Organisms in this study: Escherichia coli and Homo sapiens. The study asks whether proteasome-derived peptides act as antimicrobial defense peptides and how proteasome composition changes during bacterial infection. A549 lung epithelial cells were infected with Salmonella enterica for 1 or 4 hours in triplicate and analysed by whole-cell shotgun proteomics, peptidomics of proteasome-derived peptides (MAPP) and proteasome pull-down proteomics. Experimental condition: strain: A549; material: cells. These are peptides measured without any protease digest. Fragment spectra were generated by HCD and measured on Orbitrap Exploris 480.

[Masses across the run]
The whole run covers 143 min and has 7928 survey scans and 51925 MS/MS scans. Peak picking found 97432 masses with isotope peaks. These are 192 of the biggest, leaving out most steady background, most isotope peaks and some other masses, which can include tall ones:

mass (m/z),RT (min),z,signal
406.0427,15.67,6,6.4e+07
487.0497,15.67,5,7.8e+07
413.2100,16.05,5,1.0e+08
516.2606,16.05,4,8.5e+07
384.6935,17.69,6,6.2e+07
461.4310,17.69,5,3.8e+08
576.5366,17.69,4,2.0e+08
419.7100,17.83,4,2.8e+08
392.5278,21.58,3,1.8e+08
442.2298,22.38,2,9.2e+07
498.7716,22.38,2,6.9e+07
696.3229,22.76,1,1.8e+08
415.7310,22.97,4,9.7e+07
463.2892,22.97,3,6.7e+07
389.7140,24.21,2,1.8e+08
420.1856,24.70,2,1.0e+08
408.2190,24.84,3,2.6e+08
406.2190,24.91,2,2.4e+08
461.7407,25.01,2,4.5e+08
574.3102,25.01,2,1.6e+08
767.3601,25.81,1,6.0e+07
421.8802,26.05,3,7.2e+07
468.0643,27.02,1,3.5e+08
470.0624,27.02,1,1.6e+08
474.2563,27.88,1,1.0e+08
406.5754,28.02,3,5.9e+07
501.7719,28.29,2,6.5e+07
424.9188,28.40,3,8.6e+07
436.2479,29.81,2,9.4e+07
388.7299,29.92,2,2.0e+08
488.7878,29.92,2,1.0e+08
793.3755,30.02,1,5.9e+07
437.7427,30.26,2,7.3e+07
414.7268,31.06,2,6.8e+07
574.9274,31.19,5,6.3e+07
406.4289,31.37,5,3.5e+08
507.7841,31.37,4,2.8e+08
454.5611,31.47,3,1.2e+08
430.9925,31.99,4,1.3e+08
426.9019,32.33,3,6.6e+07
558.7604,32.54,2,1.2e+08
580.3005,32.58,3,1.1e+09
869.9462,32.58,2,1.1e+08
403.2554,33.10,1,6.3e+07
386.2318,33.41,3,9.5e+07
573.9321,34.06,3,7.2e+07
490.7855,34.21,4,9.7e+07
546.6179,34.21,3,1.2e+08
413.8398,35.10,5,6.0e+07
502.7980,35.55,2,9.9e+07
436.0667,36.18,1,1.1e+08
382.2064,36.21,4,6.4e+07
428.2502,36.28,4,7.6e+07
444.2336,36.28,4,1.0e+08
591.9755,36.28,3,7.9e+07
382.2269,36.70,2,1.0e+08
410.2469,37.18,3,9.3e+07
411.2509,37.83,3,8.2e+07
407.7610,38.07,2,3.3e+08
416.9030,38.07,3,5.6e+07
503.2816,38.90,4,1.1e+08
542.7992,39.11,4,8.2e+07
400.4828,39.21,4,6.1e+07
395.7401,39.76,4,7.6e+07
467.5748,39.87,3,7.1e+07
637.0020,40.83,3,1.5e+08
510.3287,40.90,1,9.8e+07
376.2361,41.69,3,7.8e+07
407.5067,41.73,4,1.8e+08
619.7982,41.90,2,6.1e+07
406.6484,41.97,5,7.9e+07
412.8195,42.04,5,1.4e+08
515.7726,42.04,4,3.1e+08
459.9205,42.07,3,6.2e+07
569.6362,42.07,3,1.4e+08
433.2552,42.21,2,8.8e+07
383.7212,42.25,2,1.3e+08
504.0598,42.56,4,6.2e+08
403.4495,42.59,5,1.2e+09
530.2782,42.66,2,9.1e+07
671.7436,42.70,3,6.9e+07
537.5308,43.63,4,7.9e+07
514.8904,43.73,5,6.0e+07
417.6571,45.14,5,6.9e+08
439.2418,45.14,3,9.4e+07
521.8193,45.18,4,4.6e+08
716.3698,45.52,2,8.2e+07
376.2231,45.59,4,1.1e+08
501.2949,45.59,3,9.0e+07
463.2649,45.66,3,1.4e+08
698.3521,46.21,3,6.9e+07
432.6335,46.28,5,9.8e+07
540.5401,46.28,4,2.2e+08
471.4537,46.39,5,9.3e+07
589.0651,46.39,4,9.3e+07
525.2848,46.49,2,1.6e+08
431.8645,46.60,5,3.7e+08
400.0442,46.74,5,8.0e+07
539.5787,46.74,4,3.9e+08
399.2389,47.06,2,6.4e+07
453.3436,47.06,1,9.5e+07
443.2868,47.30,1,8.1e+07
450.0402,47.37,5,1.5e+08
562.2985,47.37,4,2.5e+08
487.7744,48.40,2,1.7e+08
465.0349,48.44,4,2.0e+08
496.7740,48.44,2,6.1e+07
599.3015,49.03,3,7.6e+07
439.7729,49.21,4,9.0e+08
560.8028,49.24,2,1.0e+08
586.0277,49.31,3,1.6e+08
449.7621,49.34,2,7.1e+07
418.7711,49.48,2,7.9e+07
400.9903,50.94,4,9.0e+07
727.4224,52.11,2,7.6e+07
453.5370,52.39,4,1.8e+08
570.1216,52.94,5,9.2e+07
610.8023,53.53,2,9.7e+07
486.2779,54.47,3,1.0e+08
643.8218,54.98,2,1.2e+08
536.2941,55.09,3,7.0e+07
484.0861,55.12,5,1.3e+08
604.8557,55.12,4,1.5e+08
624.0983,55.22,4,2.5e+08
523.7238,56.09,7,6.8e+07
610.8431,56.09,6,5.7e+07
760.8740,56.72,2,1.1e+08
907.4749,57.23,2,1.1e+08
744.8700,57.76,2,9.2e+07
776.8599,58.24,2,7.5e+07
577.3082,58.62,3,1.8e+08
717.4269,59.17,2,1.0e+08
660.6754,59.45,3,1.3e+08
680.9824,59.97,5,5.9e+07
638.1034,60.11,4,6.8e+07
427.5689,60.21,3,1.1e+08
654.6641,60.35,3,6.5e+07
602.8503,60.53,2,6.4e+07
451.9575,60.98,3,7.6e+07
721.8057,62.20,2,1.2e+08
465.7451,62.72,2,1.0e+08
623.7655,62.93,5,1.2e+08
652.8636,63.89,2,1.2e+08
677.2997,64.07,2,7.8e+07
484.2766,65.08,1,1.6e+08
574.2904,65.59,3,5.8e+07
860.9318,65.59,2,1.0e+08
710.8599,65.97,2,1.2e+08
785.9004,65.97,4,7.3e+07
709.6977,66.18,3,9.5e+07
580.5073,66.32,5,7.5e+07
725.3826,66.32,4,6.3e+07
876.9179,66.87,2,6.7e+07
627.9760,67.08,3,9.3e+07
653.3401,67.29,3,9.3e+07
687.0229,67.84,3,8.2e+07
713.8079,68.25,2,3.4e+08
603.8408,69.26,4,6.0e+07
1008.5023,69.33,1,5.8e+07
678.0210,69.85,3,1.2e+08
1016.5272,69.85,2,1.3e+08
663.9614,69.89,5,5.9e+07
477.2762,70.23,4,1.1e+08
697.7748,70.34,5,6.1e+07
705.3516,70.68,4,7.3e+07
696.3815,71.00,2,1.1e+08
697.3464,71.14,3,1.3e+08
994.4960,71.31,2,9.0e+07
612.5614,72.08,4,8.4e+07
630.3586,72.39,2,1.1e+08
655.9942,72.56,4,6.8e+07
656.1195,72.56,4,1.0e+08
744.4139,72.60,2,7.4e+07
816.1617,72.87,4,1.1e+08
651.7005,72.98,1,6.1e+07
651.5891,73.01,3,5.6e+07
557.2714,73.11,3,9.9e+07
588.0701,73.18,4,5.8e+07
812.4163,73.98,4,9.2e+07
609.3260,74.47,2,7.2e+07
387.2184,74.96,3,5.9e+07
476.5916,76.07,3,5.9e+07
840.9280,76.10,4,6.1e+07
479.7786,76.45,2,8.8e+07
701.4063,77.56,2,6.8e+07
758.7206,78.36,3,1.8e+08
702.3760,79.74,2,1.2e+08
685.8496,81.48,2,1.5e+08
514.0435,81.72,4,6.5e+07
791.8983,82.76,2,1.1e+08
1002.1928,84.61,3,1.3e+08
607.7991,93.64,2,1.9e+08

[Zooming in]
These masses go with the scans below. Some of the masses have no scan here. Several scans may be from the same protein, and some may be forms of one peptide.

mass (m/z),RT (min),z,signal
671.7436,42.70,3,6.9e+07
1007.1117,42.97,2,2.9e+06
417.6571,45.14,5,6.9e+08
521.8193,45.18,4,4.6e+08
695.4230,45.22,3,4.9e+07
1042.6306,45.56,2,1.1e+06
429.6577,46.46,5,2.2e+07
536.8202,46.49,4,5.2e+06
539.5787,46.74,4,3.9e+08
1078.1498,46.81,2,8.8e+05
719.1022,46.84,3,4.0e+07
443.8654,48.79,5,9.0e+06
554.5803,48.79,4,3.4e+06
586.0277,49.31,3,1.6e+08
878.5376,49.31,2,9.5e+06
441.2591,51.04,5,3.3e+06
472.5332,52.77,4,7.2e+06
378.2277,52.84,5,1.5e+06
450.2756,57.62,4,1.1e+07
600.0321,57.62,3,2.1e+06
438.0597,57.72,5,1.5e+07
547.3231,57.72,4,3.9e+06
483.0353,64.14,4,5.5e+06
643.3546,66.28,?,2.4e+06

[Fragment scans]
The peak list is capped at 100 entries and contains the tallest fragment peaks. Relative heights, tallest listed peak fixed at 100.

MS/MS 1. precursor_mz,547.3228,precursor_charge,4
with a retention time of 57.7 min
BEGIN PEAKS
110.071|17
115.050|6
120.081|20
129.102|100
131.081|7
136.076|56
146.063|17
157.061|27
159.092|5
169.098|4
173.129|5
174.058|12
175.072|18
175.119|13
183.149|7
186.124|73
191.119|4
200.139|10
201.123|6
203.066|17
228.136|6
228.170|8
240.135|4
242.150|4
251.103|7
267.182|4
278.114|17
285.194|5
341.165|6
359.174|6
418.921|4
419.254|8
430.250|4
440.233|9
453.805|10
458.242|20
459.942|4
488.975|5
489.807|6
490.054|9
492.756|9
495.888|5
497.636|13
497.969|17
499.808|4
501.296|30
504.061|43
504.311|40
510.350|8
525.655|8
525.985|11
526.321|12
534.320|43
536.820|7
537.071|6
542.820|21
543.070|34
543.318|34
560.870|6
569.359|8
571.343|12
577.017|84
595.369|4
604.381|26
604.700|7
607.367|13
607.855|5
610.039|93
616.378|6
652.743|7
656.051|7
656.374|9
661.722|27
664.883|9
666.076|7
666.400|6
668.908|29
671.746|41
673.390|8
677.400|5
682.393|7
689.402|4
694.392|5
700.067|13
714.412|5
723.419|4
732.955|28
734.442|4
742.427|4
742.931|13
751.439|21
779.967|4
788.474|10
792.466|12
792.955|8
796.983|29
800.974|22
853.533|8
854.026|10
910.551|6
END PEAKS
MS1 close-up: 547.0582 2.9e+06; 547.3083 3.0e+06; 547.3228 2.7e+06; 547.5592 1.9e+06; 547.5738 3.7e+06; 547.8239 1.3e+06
Matched peaks: [(175.12, "y1"), (616.38, "y11++"), (673.39, "y12++"), (751.44, "y14++"), (501.30, "y14+++"), (800.97, "y15++"), (534.32, "y15+++"), (577.02, "y16+++"), (610.04, "y17+++"), (652.74, "y18+++"), (489.81, "y18++++"), (671.75, "y19+++"), (504.06, "y19++++"), (174.06, "b1"), (359.17, "b3"), (458.24, "b4"), (742.43, "b7"), (607.37, "y11-H2O++"), (607.86, "y11-NH3++"), (664.88, "y12-NH3++"), (714.41, "y13-NH3++"), (742.93, "y14-NH3++"), (792.47, "y15-NH3++"), (341.17, "b3-H2O"), (440.23, "b4-H2O"), (146.06, "a1"), (430.25, "a4"), (542.82, "precursor-H2O++++"), (543.07, "precursor-NH3++++"), (285.19, "GKV internal"), (120.08, "F immonium"), (490.05, "y18++++ isotope"), (504.31, "y19++++ isotope"), (543.32, "precursor-NH3++++ isotope")]
Best match: (+42.01)-MGKVKVGVNGFGRIGRLVTR (99%)
Protein: Glyceraldehyde-3-phosphate dehydrogenase (GAPDH, P04406)

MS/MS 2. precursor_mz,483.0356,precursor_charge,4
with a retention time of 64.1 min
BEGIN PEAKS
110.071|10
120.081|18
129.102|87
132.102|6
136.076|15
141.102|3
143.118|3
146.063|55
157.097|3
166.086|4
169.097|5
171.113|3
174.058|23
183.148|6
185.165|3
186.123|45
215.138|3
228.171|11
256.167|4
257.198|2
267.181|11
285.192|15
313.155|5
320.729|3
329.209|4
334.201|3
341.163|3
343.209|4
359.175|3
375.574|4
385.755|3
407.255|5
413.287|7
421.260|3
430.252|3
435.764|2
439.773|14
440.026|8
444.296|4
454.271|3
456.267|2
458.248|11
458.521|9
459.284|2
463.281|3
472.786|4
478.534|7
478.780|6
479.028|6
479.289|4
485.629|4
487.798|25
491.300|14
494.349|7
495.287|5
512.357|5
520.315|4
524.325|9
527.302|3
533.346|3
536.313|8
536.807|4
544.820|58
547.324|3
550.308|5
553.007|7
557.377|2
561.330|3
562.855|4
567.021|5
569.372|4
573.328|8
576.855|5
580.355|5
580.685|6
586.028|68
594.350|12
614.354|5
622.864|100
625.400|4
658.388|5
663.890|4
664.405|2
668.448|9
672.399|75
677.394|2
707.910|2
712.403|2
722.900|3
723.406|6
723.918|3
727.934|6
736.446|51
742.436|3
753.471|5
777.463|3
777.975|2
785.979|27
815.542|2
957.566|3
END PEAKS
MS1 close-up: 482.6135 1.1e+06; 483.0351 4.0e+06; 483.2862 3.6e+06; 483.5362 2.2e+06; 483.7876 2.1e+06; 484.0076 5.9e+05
Compared with scan 1, the neutral mass is about 257.15 Da lighter. Recurring here: scan 1's b1, b3, b4 and b7. Shifted by that mass, divided by the ion's charge: scan 1's y11++ to 487.80 (y9++ here), y12++ to 544.82 (y10++ here), y14++ to 622.86 (y12++ here), y15++ to 672.40 (y13++ here), y16+++ to 491.30 (y14+++ here).
Matched peaks: [(444.30, "y4"), (557.38, "y5"), (385.76, "y7++"), (459.28, "y8++"), (487.80, "y9++"), (544.82, "y10++"), (594.35, "y11++"), (622.86, "y12++"), (672.40, "y13++"), (736.45, "y14++"), (491.30, "y14+++"), (785.98, "y15++"), (524.33, "y15+++"), (567.02, "y16+++"), (586.03, "y17+++"), (439.77, "y17++++"), (174.06, "b1"), (359.18, "b3"), (458.25, "b4"), (343.21, "b6++"), (742.44, "b7"), (753.47, "y7-NH3"), (957.57, "y9-NH3"), (479.29, "y9-NH3++"), (536.31, "y10-NH3++"), (614.35, "y12-NH3++"), (663.89, "y13-NH3++"), (727.93, "y14-NH3++"), (777.46, "y15-NH3++"), (341.16, "b3-H2O"), (334.20, "b6-H2O++"), (146.06, "a1"), (478.53, "precursor-H2O++++"), (478.78, "precursor-NH3++++"), (129.10, "VG-CO internal"), (143.12, "IG-CO internal"), (157.10, "VG internal"), (171.11, "IG internal"), (186.12, "GK internal"), (228.17, "KV internal"), (256.17, "VGV internal"), (285.19, "GKV internal"), (413.29, "GKVK internal"), (120.08, "F immonium"), (440.03, "y17++++ isotope"), (479.03, "precursor-NH3++++ isotope")]
Best match: (+42.01)-MGKVKVGVNGFGRIGRLV (99%)
Protein: Glyceraldehyde-3-phosphate dehydrogenase (GAPDH, P04406)

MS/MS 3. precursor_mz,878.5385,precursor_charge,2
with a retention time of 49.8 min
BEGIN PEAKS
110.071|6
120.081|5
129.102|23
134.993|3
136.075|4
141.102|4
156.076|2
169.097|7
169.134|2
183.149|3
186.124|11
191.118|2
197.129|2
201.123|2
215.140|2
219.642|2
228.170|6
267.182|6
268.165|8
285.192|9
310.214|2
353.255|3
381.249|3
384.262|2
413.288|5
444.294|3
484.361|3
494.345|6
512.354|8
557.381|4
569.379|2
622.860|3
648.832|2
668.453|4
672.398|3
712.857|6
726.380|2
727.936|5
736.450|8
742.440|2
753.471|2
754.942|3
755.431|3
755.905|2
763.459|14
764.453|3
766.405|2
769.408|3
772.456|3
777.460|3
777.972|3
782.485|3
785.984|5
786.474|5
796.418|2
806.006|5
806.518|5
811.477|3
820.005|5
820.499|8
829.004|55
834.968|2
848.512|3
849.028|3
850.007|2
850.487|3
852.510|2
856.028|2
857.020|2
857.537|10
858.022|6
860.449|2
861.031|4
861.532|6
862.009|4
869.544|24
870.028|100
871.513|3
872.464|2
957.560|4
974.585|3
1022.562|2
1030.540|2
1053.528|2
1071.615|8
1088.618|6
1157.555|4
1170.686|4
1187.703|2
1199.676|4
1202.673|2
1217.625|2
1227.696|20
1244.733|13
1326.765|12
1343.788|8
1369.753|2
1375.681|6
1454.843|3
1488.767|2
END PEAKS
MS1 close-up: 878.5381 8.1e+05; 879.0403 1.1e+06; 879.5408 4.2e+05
Relative to scan 2, this peptide measures about 173.05 Da lighter. The peaks in common include that scan's y4, y5, y12++, y13++, y14++ and y15++. Moved by the same mass: that scan's b3 to 186.12 (b2 here), b4 to 285.19 (b3 here), b7 to 569.38 (b6 here).
Matched peaks: [(444.29, "y4"), (557.38, "y5"), (974.59, "y9"), (1088.62, "y10"), (1187.70, "y11"), (1244.73, "y12"), (622.86, "y12++"), (1343.79, "y13"), (672.40, "y13++"), (736.45, "y14++"), (785.98, "y15++"), (186.12, "b2"), (285.19, "b3"), (413.29, "b4"), (512.35, "b5"), (569.38, "b6"), (668.45, "b7"), (782.49, "b8"), (763.46, "b15++"), (820.01, "b16++"), (753.47, "y7-NH3"), (957.56, "y9-NH3"), (1071.62, "y10-NH3"), (1170.69, "y11-NH3"), (1227.70, "y12-NH3"), (1326.77, "y13-NH3"), (1454.84, "y14-NH3"), (727.94, "y14-NH3++"), (777.46, "y15-NH3++"), (169.10, "b2-NH3"), (267.18, "b3-H2O"), (268.17, "b3-NH3"), (494.35, "b5-H2O"), (754.94, "b15-NH3++"), (811.48, "b16-NH3++"), (484.36, "a5"), (869.54, "precursor-H2O++"), (870.03, "precursor-NH3++"), (228.17, "KV internal"), (384.26, "VKVG internal"), (120.08, "F immonium")]
Best match: GKVKVGVNGFGRIGRLV (99%)
Protein: Glyceraldehyde-3-phosphate dehydrogenase (GAPDH, P04406)
Likely co-fragmented peptide: APVISAEKAYHEQLTV/2 at m/z 878.47, with b4 381.25, y6 726.38, y10 1217.63, y12 1375.68, y13 1488.77

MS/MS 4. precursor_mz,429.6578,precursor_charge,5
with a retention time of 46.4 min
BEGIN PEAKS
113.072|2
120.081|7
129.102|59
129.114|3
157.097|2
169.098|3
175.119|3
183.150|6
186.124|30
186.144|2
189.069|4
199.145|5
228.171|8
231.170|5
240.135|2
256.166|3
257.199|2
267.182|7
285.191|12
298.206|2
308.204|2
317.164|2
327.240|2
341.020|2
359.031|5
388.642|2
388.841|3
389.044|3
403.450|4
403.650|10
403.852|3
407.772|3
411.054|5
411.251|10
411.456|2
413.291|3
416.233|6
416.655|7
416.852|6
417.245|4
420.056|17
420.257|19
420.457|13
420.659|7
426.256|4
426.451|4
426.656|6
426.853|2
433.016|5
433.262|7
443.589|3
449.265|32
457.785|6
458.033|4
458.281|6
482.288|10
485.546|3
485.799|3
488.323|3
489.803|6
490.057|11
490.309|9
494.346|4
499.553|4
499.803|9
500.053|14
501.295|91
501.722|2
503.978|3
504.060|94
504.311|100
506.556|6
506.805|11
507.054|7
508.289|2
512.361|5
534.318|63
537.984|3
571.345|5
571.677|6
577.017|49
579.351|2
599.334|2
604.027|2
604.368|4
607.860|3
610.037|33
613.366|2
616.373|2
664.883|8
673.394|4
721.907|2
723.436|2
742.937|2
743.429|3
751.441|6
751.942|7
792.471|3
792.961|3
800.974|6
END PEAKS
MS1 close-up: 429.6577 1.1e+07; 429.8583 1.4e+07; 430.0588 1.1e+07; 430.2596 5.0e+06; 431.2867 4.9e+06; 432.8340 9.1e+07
Against scan 1, this peptide measures about 42.01 Da lighter. The peaks in common include scan 1's y11++, y12++, y14++, y14+++, y15++, y15+++, y16+++ and y17+++. Moved by the same mass: scan 1's b3 to 317.16, b4 to 416.23.
Matched peaks: [(175.12, "y1"), (488.32, "y4"), (616.37, "y11++"), (411.25, "y11+++"), (673.39, "y12++"), (449.27, "y12+++"), (482.29, "y13+++"), (751.44, "y14++"), (501.30, "y14+++"), (800.97, "y15++"), (534.32, "y15+++"), (577.02, "y16+++"), (610.04, "y17+++"), (403.45, "y19^5"), (189.07, "b2"), (317.16, "b3"), (416.23, "b4"), (579.35, "y10-NH3++"), (607.86, "y11-NH3++"), (664.88, "y12-NH3++"), (426.26, "precursor-NH3^5"), (256.17, "VGV internal"), (285.19, "GKV internal"), (327.24, "VKV internal"), (120.08, "F immonium"), (129.11, "R immonium"), (751.94, "y14++ isotope")]
Best match: MGKVKVGVNGFGRIGRLVTR (99%)
Protein: Glyceraldehyde-3-phosphate dehydrogenase (GAPDH, P04406)

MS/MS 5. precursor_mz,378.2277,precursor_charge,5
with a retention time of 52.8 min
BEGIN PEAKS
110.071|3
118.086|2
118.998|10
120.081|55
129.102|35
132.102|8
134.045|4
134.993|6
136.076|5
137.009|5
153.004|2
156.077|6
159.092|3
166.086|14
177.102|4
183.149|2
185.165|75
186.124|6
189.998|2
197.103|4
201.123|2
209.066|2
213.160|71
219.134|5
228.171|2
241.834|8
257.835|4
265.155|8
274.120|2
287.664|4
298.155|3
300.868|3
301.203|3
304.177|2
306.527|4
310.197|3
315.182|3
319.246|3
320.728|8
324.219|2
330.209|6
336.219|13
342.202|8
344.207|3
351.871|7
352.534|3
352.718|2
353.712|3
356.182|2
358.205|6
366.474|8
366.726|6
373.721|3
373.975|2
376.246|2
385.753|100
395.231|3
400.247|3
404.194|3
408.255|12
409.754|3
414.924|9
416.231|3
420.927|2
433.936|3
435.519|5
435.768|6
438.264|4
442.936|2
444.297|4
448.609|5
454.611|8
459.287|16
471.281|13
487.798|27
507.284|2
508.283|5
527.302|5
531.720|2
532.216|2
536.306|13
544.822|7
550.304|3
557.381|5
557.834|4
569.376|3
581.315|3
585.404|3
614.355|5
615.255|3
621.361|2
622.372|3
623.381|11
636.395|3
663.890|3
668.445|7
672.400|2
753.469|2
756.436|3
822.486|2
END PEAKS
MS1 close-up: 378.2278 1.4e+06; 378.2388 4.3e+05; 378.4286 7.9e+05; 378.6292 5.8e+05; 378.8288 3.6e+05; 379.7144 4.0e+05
Against scan 2, this peptide measures about 42.01 Da lighter. Shared peaks include that scan's y4, y5, y7++, y8++, y9++, y10++ and y13++. Shifted by that mass: that scan's b4 to 416.23.
Matched peaks: [(118.09, "y1"), (444.30, "y4"), (557.38, "y5"), (385.75, "y7++"), (459.29, "y8++"), (306.53, "y8+++"), (487.80, "y9++"), (544.82, "y10++"), (672.40, "y13++"), (448.61, "y13+++"), (416.23, "b4"), (400.25, "b8++"), (213.16, "y2-H2O"), (753.47, "y7-NH3"), (536.31, "y10-NH3++"), (614.36, "y12-NH3++"), (663.89, "y13-NH3++"), (527.30, "b5-NH3"), (342.20, "b7-NH3++"), (550.30, "b11-H2O++"), (120.08, "F immonium")]
Best match: MGKVKVGVNGFGRIGRLV (99%)
Protein: Glyceraldehyde-3-phosphate dehydrogenase (GAPDH, P04406)

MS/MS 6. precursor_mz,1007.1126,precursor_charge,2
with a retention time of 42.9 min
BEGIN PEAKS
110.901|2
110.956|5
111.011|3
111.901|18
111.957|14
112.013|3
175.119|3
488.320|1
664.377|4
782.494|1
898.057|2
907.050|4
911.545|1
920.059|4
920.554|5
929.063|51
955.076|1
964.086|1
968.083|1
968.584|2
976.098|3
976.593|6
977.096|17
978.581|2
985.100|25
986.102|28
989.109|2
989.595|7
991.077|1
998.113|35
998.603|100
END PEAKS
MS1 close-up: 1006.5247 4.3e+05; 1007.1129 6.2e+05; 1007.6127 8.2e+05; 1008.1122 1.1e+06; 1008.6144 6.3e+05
Matched peaks: [(175.12, "y1"), (488.32, "y4"), (782.49, "b8"), (920.06, "b18++"), (664.38, "y12-H2O++"), (968.58, "b10-H2O"), (911.55, "b18-NH3++"), (998.11, "precursor-H2O++"), (998.60, "precursor-NH3++"), (920.55, "b18++ isotope")]
Best match: GKVKVGVNGFGRIGRLVTR (60%)
Protein: Glyceraldehyde-3-phosphate dehydrogenase (GAPDH, P04406), if the peptide is right

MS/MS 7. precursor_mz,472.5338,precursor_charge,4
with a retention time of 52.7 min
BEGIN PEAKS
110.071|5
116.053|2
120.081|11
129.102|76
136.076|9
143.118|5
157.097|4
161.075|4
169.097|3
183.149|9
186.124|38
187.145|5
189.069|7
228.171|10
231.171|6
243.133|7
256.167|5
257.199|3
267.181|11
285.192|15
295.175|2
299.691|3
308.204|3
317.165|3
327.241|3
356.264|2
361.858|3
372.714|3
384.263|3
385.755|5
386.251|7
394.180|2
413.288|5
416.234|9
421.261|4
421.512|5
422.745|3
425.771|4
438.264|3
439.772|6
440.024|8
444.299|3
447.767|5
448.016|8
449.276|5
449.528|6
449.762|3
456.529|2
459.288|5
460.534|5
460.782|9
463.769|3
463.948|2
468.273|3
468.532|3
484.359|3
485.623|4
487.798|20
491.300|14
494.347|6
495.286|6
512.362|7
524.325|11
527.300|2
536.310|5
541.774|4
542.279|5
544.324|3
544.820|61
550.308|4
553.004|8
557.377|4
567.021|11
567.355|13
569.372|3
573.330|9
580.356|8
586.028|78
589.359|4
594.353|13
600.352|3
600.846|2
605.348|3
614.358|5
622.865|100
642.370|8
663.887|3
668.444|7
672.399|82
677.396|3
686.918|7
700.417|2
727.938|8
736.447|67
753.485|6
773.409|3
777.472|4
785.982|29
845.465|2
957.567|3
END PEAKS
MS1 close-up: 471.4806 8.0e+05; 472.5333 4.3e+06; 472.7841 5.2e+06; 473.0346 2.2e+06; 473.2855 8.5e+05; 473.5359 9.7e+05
Same neutral mass as scan 5, in a different charge state and at about the same time. Recurring here: scan 5's b4, y5, y7++, y8++, y9++, y10++ and y13++.
Matched peaks: [(231.17, "y2"), (557.38, "y5"), (385.76, "y7++"), (459.29, "y8++"), (487.80, "y9++"), (544.82, "y10++"), (594.35, "y11++"), (622.87, "y12++"), (672.40, "y13++"), (736.45, "y14++"), (491.30, "y14+++"), (785.98, "y15++"), (524.33, "y15+++"), (567.02, "y16+++"), (586.03, "y17+++"), (439.77, "y17++++"), (189.07, "b2"), (317.17, "b3"), (416.23, "b4"), (544.32, "b5"), (700.42, "b7"), (957.57, "y9-NH3"), (536.31, "y10-NH3++"), (614.36, "y12-NH3++"), (663.89, "y13-NH3++"), (727.94, "y14-NH3++"), (777.47, "y15-NH3++"), (527.30, "b5-NH3"), (550.31, "b11-H2O++"), (161.08, "a2"), (468.27, "precursor-NH3++++"), (129.10, "VG-CO internal"), (157.10, "VG internal"), (186.12, "GK internal"), (228.17, "KV internal"), (256.17, "VGV internal"), (285.19, "GKV internal"), (327.24, "VKV internal"), (356.26, "KVK internal"), (384.26, "VKVG internal"), (413.29, "GKVK internal"), (120.08, "F immonium"), (440.02, "y17++++ isotope"), (567.36, "y16+++ isotope")]
Best match: MGKVKVGVNGFGRIGRLV (99%)
Protein: Glyceraldehyde-3-phosphate dehydrogenase (GAPDH, P04406)

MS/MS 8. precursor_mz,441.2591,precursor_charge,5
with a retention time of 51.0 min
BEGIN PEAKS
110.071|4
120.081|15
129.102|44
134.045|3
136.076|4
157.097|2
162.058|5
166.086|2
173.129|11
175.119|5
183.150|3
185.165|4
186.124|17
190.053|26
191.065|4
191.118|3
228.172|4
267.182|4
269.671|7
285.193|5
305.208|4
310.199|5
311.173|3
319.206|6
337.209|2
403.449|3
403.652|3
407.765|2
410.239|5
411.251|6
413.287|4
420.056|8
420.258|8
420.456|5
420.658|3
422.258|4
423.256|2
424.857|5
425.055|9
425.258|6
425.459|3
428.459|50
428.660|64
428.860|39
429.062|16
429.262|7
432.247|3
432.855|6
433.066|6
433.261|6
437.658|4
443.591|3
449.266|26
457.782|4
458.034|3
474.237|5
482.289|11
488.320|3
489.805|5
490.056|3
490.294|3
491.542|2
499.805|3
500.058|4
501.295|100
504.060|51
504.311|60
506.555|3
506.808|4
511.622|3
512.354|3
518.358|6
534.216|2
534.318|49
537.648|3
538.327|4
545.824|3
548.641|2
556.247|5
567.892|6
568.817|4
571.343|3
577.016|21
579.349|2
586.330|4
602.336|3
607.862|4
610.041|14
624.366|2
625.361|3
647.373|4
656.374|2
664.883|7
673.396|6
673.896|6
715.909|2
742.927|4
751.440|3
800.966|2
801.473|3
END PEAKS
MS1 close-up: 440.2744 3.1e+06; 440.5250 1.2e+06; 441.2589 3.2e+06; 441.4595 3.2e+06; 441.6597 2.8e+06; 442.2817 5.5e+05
Against scan 1, this peptide measures about 16.00 Da heavier. Shared peaks include that scan's y1, y12++, y14++, y14+++, y15++, y15+++, y16+++ and y17+++. Shifted by that mass: that scan's b1 to 190.05, b4 to 474.24.
Matched peaks: [(175.12, "y1"), (488.32, "y4"), (407.77, "y7++"), (411.25, "y11+++"), (673.40, "y12++"), (449.27, "y12+++"), (482.29, "y13+++"), (751.44, "y14++"), (501.30, "y14+++"), (800.97, "y15++"), (534.32, "y15+++"), (577.02, "y16+++"), (610.04, "y17+++"), (403.45, "y19^5"), (190.05, "b1"), (474.24, "b4"), (602.34, "b5"), (579.35, "y10-NH3++"), (607.86, "y11-NH3++"), (664.88, "y12-NH3++"), (742.93, "y14-NH3++"), (311.17, "b3-CH4SO"), (410.24, "b4-CH4SO"), (162.06, "a1"), (428.46, "precursor-CH4SO^5"), (437.66, "precursor-H2O^5"), (285.19, "GKV internal"), (413.29, "GKVK internal"), (120.08, "F immonium"), (403.65, "y19^5 isotope"), (428.66, "precursor-CH4SO^5 isotope"), (428.86, "precursor-CH4SO^5 2nd isotope"), (429.06, "precursor-CH4SO^5 3rd isotope"), (673.90, "y12++ isotope"), (801.47, "y15++ isotope")]
Best match: (+42.01)-M(+15.99)GKVKVGVNGFGRIGRLVTR (99%)
Protein: Glyceraldehyde-3-phosphate dehydrogenase (GAPDH, P04406)

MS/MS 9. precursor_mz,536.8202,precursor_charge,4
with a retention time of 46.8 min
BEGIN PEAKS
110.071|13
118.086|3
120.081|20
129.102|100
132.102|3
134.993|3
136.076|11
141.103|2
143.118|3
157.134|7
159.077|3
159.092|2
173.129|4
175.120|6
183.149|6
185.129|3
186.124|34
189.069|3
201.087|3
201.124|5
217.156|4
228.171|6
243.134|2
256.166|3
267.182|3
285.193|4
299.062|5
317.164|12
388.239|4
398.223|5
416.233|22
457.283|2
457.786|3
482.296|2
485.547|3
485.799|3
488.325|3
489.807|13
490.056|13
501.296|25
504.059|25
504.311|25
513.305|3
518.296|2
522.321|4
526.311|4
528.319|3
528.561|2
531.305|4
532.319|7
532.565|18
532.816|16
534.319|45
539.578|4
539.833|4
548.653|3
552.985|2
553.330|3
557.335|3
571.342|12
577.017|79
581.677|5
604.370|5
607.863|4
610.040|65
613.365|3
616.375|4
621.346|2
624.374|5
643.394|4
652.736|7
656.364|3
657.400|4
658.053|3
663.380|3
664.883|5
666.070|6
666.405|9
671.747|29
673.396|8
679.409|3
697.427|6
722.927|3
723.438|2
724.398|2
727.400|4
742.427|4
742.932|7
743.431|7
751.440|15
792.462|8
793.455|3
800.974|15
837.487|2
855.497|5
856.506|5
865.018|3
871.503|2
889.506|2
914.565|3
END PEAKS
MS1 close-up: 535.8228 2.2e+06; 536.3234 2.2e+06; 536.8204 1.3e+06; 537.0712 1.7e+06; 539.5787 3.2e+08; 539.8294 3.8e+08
Same neutral mass as scan 4, at another charge and at about the same time. Shared peaks include that scan's y12++, y13+++, y14++, y14+++, y15++, y15+++, y16+++ and y17+++.
Matched peaks: [(175.12, "y1"), (488.33, "y4"), (616.38, "y11++"), (673.40, "y12++"), (722.93, "y13++"), (482.30, "y13+++"), (751.44, "y14++"), (501.30, "y14+++"), (800.97, "y15++"), (534.32, "y15+++"), (865.02, "y16++"), (577.02, "y16+++"), (914.57, "y17++"), (610.04, "y17+++"), (652.74, "y18+++"), (489.81, "y18++++"), (671.75, "y19+++"), (504.06, "y19++++"), (189.07, "b2"), (317.16, "b3"), (416.23, "b4"), (643.39, "b6"), (552.99, "b16+++"), (657.40, "b19+++"), (607.86, "y11-NH3++"), (664.88, "y12-NH3++"), (742.93, "y14-NH3++"), (792.46, "y15-NH3++"), (856.51, "y16-NH3++"), (398.22, "b4-H2O"), (526.31, "b5-H2O"), (742.43, "b15-NH3++"), (388.24, "a4"), (532.32, "precursor-H2O++++"), (532.57, "precursor-NH3++++"), (173.13, "VT-CO internal"), (186.12, "GK internal"), (201.12, "VT internal"), (228.17, "KV internal"), (256.17, "VGV internal"), (285.19, "GKV internal"), (120.08, "F immonium"), (490.06, "y18++++ isotope"), (504.31, "y19++++ isotope"), (532.82, "precursor-NH3++++ isotope"), (743.43, "y14-NH3++ isotope")]
Best match: MGKVKVGVNGFGRIGRLVTR (99%)
Protein: Glyceraldehyde-3-phosphate dehydrogenase (GAPDH, P04406)

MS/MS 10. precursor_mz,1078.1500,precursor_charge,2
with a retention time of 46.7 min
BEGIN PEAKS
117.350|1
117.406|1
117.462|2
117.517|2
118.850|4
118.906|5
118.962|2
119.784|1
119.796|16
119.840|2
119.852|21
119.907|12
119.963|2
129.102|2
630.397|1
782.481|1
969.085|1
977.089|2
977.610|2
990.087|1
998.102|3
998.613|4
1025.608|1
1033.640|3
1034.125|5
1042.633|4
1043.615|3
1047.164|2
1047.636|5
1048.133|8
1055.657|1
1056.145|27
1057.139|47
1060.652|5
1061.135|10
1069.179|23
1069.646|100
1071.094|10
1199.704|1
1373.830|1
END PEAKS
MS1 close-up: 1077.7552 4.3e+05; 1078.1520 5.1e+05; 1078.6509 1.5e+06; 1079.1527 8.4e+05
Matched peaks: [(630.40, "y6"), (1373.83, "y13"), (782.48, "b8"), (1043.62, "b11"), (1199.70, "b12"), (998.10, "b19++"), (1033.64, "b20++"), (977.09, "y19-NH3++"), (1025.61, "b11-H2O"), (1069.65, "precursor-NH3++")]
Best match: GKVKVGVNGFGRIGRLVTRAA (90%)
Protein: Glyceraldehyde-3-phosphate dehydrogenase (GAPDH, P04406)

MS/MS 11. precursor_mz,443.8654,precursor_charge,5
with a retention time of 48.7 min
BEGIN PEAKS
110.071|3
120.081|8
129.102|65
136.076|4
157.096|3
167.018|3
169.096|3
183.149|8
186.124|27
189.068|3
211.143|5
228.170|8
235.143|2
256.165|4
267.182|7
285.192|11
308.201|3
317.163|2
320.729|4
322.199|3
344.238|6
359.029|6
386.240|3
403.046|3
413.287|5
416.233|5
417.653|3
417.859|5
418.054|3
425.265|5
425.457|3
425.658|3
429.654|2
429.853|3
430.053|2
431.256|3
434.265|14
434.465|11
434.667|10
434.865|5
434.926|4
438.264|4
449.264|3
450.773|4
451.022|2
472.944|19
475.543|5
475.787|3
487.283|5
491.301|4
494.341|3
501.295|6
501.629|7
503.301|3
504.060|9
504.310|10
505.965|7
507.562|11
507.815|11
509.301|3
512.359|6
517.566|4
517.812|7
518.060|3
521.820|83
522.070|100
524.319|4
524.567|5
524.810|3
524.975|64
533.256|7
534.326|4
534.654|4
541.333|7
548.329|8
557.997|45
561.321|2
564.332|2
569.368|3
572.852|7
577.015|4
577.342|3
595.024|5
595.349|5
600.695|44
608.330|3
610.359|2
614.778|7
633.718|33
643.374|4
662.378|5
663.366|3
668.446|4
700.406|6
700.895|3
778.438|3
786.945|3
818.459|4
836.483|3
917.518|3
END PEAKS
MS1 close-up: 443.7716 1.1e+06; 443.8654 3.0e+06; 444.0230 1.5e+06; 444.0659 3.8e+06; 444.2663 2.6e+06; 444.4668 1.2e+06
Compared with scan 4, this peptide measures about 71.04 Da heavier. Recurring here: scan 4's b2, b3 and b4. Moved by the same mass, divided by the ion's charge: scan 4's y11+++ to 434.93 (y12+++ here), y12+++ to 472.94 (y13+++ here), y13+++ to 505.97 (y14+++ here), y14++ to 786.95 (y15++ here), y14+++ to 524.98 (y15+++ here).
Matched peaks: [(434.93, "y12+++"), (472.94, "y13+++"), (505.97, "y14+++"), (786.95, "y15++"), (524.98, "y15+++"), (836.48, "y16++"), (558.00, "y16+++"), (600.70, "y17+++"), (633.72, "y18+++"), (417.65, "y20^5"), (189.07, "b2"), (317.16, "b3"), (416.23, "b4"), (322.20, "b6++"), (700.41, "b7"), (541.33, "y10-NH3++"), (643.37, "y12-NH3++"), (778.44, "y15-NH3++"), (256.17, "VGV internal"), (285.19, "GKV internal"), (413.29, "GKVK internal"), (120.08, "F immonium")]
Best match: MGKVKVGVNGFGRIGRLVTRA (90%)
Protein: Glyceraldehyde-3-phosphate dehydrogenase (GAPDH, P04406)

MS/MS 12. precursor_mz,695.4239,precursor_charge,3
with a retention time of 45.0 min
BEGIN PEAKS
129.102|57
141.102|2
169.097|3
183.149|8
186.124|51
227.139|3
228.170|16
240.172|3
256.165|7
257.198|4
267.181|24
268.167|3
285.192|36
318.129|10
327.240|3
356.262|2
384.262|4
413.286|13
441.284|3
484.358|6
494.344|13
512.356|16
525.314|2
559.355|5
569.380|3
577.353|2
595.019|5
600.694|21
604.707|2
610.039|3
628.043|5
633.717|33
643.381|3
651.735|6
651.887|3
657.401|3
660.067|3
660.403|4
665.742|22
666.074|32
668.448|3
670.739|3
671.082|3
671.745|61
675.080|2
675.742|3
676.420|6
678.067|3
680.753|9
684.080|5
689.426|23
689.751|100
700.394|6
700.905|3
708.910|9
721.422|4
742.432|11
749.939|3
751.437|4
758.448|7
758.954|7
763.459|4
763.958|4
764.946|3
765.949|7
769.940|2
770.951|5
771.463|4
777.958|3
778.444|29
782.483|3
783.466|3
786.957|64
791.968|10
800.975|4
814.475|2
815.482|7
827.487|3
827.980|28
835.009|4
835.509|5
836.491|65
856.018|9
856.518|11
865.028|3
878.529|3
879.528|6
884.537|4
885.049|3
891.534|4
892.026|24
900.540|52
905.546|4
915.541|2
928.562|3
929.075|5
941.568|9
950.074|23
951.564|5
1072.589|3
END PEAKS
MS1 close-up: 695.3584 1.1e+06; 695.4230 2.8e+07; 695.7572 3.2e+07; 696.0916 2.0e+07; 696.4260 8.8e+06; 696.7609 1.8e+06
Against scan 11, the neutral mass is about 131.04 Da lighter. Shared peaks include that scan's y15++, y16++, y17+++ and y18+++. Shifted by that mass: that scan's b3 to 186.12 (b2 here), b4 to 285.19 (b3 here).
Matched peaks: [(559.36, "y5"), (651.89, "y12++"), (708.91, "y13++"), (758.45, "y14++"), (786.96, "y15++"), (836.49, "y16++"), (900.54, "y17++"), (600.69, "y17+++"), (950.07, "y18++"), (633.72, "y18+++"), (676.42, "y19+++"), (186.12, "b2"), (285.19, "b3"), (413.29, "b4"), (512.36, "b5"), (569.38, "b6"), (668.45, "b7"), (782.48, "b8"), (763.46, "b15++"), (643.38, "y12-NH3++"), (700.39, "y13-NH3++"), (749.94, "y14-NH3++"), (777.96, "y15-H2O++"), (778.44, "y15-NH3++"), (827.49, "y16-H2O++"), (827.98, "y16-NH3++"), (891.53, "y17-H2O++"), (892.03, "y17-NH3++"), (941.57, "y18-NH3++"), (169.10, "b2-NH3"), (267.18, "b3-H2O"), (268.17, "b3-NH3"), (494.34, "b5-H2O"), (257.20, "a3"), (484.36, "a5"), (689.43, "precursor-H2O+++"), (689.75, "precursor-NH3+++"), (228.17, "KV internal"), (256.17, "VGV internal"), (327.24, "VKV internal"), (356.26, "KVK internal"), (384.26, "VKVG internal"), (758.95, "y14++ isotope"), (763.96, "b15++ isotope")]
Best match: GKVKVGVNGFGRIGRLVTRA (90%)
Protein: Glyceraldehyde-3-phosphate dehydrogenase (GAPDH, P04406)

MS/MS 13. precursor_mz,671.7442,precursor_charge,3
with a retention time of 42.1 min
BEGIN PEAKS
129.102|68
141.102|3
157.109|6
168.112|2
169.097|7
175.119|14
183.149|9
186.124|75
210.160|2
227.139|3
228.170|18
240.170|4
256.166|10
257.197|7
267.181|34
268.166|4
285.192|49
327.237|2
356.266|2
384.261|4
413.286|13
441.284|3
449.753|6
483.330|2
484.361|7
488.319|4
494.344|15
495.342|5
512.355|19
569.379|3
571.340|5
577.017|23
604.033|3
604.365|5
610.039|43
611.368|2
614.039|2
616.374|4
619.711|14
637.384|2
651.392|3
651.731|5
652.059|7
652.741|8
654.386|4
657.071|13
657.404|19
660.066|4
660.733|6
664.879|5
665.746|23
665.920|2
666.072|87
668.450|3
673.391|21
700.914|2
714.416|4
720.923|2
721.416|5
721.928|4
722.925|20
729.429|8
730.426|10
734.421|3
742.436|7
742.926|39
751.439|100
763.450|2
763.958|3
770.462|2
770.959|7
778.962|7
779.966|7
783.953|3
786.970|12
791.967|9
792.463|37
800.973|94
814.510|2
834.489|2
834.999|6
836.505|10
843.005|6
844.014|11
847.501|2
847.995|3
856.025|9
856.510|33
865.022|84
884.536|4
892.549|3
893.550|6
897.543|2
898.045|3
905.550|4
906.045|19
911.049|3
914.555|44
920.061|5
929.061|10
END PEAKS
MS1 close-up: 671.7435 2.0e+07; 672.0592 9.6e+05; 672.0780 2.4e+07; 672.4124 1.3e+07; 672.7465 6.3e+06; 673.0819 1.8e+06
Relative to scan 12, this peptide measures about 71.04 Da lighter. The peaks in common include scan 12's b2, b3, b4, b5, b6, b7 and b15++. Shifted by that mass, divided by the ion's charge: that scan's y5 to 488.32 (y4 here), y12++ to 616.37 (y11++ here), y13++ to 673.39 (y12++ here), y14++ to 722.93 (y13++ here), y15++ to 751.44 (y14++ here).
Matched peaks: [(175.12, "y1"), (488.32, "y4"), (616.37, "y11++"), (673.39, "y12++"), (722.93, "y13++"), (751.44, "y14++"), (800.97, "y15++"), (865.02, "y16++"), (577.02, "y16+++"), (914.56, "y17++"), (610.04, "y17+++"), (652.74, "y18+++"), (186.12, "b2"), (285.19, "b3"), (413.29, "b4"), (512.36, "b5"), (569.38, "b6"), (668.45, "b7"), (763.45, "b15++"), (920.06, "b18++"), (157.11, "y1-H2O"), (664.88, "y12-NH3++"), (714.42, "y13-NH3++"), (742.44, "y14-H2O++"), (742.93, "y14-NH3++"), (791.97, "y15-H2O++"), (792.46, "y15-NH3++"), (856.51, "y16-NH3++"), (905.55, "y17-H2O++"), (906.05, "y17-NH3++"), (168.11, "b2-H2O"), (169.10, "b2-NH3"), (267.18, "b3-H2O"), (268.17, "b3-NH3"), (494.34, "b5-H2O"), (911.05, "b18-H2O++"), (257.20, "a3"), (484.36, "a5"), (665.75, "precursor-H2O+++"), (666.07, "precursor-NH3+++"), (228.17, "KV internal"), (256.17, "VGV internal"), (327.24, "VKV internal"), (356.27, "KVK internal"), (384.26, "VKVG internal"), (763.96, "b15++ isotope")]
Best match: GKVKVGVNGFGRIGRLVTR (99%)
Protein: Glyceraldehyde-3-phosphate dehydrogenase (GAPDH, P04406)

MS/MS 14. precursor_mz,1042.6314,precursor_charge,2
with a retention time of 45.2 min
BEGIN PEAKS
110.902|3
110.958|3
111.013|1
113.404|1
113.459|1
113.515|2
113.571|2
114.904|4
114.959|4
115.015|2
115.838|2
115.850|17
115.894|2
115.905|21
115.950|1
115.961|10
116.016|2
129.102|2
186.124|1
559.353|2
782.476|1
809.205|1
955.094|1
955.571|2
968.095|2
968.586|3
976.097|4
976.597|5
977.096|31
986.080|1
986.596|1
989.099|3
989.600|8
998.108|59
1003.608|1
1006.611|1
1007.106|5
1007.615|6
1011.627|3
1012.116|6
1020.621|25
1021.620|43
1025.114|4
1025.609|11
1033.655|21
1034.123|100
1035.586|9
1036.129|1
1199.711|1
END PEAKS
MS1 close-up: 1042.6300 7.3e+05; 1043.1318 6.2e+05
The same neutral mass as scan 12, in a different charge state and at about the same time. The peaks in common include scan 12's b2, b8 and y5.
Matched peaks: [(559.35, "y5"), (186.12, "b2"), (782.48, "b8"), (986.60, "b10"), (1199.71, "b12"), (998.11, "b19++"), (968.59, "b10-H2O"), (1025.61, "b11-H2O"), (989.10, "b19-H2O++"), (989.60, "b19-NH3++"), (1034.12, "precursor-NH3++")]
Best match: GKVKVGVNGFGRIGRLVTRA (90%)
Protein: Glyceraldehyde-3-phosphate dehydrogenase (GAPDH, P04406)

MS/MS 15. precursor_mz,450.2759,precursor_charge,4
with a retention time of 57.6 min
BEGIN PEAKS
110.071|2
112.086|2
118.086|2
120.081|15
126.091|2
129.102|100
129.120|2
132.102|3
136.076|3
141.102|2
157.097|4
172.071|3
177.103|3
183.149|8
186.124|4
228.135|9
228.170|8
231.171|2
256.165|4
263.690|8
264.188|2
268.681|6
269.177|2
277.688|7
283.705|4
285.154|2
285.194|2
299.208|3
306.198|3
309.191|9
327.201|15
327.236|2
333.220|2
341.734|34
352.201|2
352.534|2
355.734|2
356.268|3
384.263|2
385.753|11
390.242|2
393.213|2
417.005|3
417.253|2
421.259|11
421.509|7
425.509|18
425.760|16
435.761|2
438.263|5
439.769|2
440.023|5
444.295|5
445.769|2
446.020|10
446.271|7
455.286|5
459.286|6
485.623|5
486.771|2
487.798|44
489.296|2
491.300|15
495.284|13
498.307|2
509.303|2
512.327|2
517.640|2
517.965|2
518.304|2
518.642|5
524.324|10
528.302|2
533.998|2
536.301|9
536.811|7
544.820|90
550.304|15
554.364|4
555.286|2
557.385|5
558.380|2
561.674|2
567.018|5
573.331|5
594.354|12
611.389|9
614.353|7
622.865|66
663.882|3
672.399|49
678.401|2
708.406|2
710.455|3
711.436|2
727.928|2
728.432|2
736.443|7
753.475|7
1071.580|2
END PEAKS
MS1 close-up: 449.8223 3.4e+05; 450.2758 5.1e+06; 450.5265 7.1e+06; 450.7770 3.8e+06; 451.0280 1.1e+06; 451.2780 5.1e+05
Relative to scan 3, the neutral mass is about 42.01 Da heavier. The peaks in common include that scan's y4, y5, y12++, y13++ and y14++. Moved by the same mass: that scan's b2 to 228.14, b3 to 327.20, b5 to 554.36, b6 to 611.39, b7 to 710.46.
Matched peaks: [(118.09, "y1"), (231.17, "y2"), (444.30, "y4"), (557.39, "y5"), (385.75, "y7++"), (459.29, "y8++"), (487.80, "y9++"), (544.82, "y10++"), (594.35, "y11++"), (622.87, "y12++"), (672.40, "y13++"), (736.44, "y14++"), (491.30, "y14+++"), (524.32, "y15+++"), (567.02, "y16+++"), (228.14, "b2"), (327.20, "b3"), (554.36, "b5"), (277.69, "b5++"), (611.39, "b6"), (306.20, "b6++"), (710.46, "b7"), (355.73, "b7++"), (753.48, "y7-NH3"), (536.30, "y10-NH3++"), (614.35, "y12-NH3++"), (663.88, "y13-NH3++"), (727.93, "y14-NH3++"), (309.19, "b3-H2O"), (268.68, "b5-H2O++"), (269.18, "b5-NH3++"), (299.21, "a3"), (445.77, "precursor-H2O++++"), (446.02, "precursor-NH3++++"), (129.10, "VG-CO internal"), (157.10, "VG internal"), (172.07, "NG internal"), (228.17, "KV internal"), (256.17, "VGV internal"), (285.19, "KVG internal"), (356.27, "KVK internal"), (384.26, "VKVG internal"), (112.09, "R-NH3 immonium"), (120.08, "F immonium"), (446.27, "precursor-NH3++++ isotope"), (728.43, "y14-NH3++ isotope")]
Best match: (+42.01)-GKVKVGVNGFGRIGRLV (99%)
Protein: Glyceraldehyde-3-phosphate dehydrogenase (GAPDH, P04406)

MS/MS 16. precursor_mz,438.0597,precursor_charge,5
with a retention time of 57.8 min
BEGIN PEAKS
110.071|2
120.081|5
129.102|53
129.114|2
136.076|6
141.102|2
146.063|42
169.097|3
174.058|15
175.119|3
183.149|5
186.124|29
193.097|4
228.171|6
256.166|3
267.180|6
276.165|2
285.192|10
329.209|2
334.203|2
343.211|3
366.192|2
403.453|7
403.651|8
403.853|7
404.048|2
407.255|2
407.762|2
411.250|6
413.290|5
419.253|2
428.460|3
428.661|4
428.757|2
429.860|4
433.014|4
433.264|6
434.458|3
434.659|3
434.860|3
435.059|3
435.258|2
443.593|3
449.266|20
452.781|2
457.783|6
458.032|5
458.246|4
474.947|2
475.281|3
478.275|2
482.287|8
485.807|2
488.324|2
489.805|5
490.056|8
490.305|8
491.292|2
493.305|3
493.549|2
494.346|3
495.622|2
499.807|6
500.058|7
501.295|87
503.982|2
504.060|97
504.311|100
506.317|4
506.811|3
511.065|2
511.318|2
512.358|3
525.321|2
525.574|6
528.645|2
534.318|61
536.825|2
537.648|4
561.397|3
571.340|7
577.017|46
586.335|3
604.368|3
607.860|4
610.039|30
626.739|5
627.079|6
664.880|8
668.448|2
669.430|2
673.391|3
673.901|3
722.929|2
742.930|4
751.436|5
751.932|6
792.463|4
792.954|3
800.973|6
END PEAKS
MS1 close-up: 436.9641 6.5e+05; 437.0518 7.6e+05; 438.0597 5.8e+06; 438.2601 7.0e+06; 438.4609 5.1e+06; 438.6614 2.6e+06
Same neutral mass as scan 1, in a different charge state and at about the same time. The peaks in common include scan 1's y1, y12++, y14++, y14+++, y15++, y15+++, y16+++ and y17+++.
Matched peaks: [(175.12, "y1"), (276.17, "y2"), (488.32, "y4"), (407.76, "y7++"), (411.25, "y11+++"), (673.39, "y12++"), (449.27, "y12+++"), (722.93, "y13++"), (482.29, "y13+++"), (751.44, "y14++"), (501.30, "y14+++"), (800.97, "y15++"), (534.32, "y15+++"), (577.02, "y16+++"), (610.04, "y17+++"), (403.45, "y19^5"), (174.06, "b1"), (458.25, "b4"), (586.34, "b5"), (343.21, "b6++"), (478.28, "b9++"), (607.86, "y11-NH3++"), (664.88, "y12-NH3++"), (742.93, "y14-NH3++"), (792.46, "y15-NH3++"), (334.20, "b6-H2O++"), (146.06, "a1"), (434.46, "precursor-H2O^5"), (434.66, "precursor-NH3^5"), (186.12, "GK internal"), (228.17, "KV internal"), (256.17, "VGV internal"), (285.19, "GKV internal"), (413.29, "GKVK internal"), (120.08, "F immonium"), (129.11, "R immonium"), (403.65, "y19^5 isotope"), (403.85, "y19^5 2nd isotope"), (434.86, "precursor-NH3^5 isotope"), (435.06, "precursor-NH3^5 2nd isotope"), (435.26, "precursor-NH3^5 3rd isotope"), (751.93, "y14++ isotope")]
Best match: (+42.01)-MGKVKVGVNGFGRIGRLVTR (99%)
Protein: Glyceraldehyde-3-phosphate dehydrogenase (GAPDH, P04406)

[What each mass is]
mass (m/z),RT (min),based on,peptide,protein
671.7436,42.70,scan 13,GKVKVGVNGFGRIGRLVTR,GAPDH
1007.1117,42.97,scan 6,GKVKVGVNGFGRIGRLVTR (uncertain),"GAPDH, if the peptide is right"
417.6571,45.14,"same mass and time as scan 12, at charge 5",GKVKVGVNGFGRIGRLVTRA,GAPDH
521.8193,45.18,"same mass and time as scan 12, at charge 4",GKVKVGVNGFGRIGRLVTRA,GAPDH
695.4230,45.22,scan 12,GKVKVGVNGFGRIGRLVTRA,GAPDH
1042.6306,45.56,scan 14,GKVKVGVNGFGRIGRLVTRA,GAPDH
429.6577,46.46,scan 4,MGKVKVGVNGFGRIGRLVTR,GAPDH
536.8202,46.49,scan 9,MGKVKVGVNGFGRIGRLVTR,GAPDH
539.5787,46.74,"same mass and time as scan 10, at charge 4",GKVKVGVNGFGRIGRLVTRAA,GAPDH
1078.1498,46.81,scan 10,GKVKVGVNGFGRIGRLVTRAA,GAPDH
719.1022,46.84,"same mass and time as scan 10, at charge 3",GKVKVGVNGFGRIGRLVTRAA,GAPDH
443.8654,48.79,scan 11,MGKVKVGVNGFGRIGRLVTRA,GAPDH
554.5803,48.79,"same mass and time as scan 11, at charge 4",MGKVKVGVNGFGRIGRLVTRA,GAPDH
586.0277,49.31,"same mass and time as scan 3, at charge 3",GKVKVGVNGFGRIGRLV,GAPDH
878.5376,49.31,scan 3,GKVKVGVNGFGRIGRLV,GAPDH
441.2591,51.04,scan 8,(+42.01)-M(+15.99)GKVKVGVNGFGRIGRLVTR,GAPDH
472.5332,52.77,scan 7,MGKVKVGVNGFGRIGRLV,GAPDH
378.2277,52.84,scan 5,MGKVKVGVNGFGRIGRLV,GAPDH
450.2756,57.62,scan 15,(+42.01)-GKVKVGVNGFGRIGRLV,GAPDH
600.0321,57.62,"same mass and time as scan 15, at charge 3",(+42.01)-GKVKVGVNGFGRIGRLV,GAPDH
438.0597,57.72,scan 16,(+42.01)-MGKVKVGVNGFGRIGRLVTR,GAPDH
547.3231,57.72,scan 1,(+42.01)-MGKVKVGVNGFGRIGRLVTR,GAPDH
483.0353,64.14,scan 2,(+42.01)-MGKVKVGVNGFGRIGRLV,GAPDH
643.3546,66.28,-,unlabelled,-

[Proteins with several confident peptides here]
- Scans 1, 2, 3, 4, 5, 7, 8, 9, 10, 11, 12, 13, 14, 15 and 16: 7 peptides of Glyceraldehyde-3-phosphate dehydrogenase (GAPDH, P04406). These scans cover residues 1-22 of its 335 residues. Scan 6 may belong here too.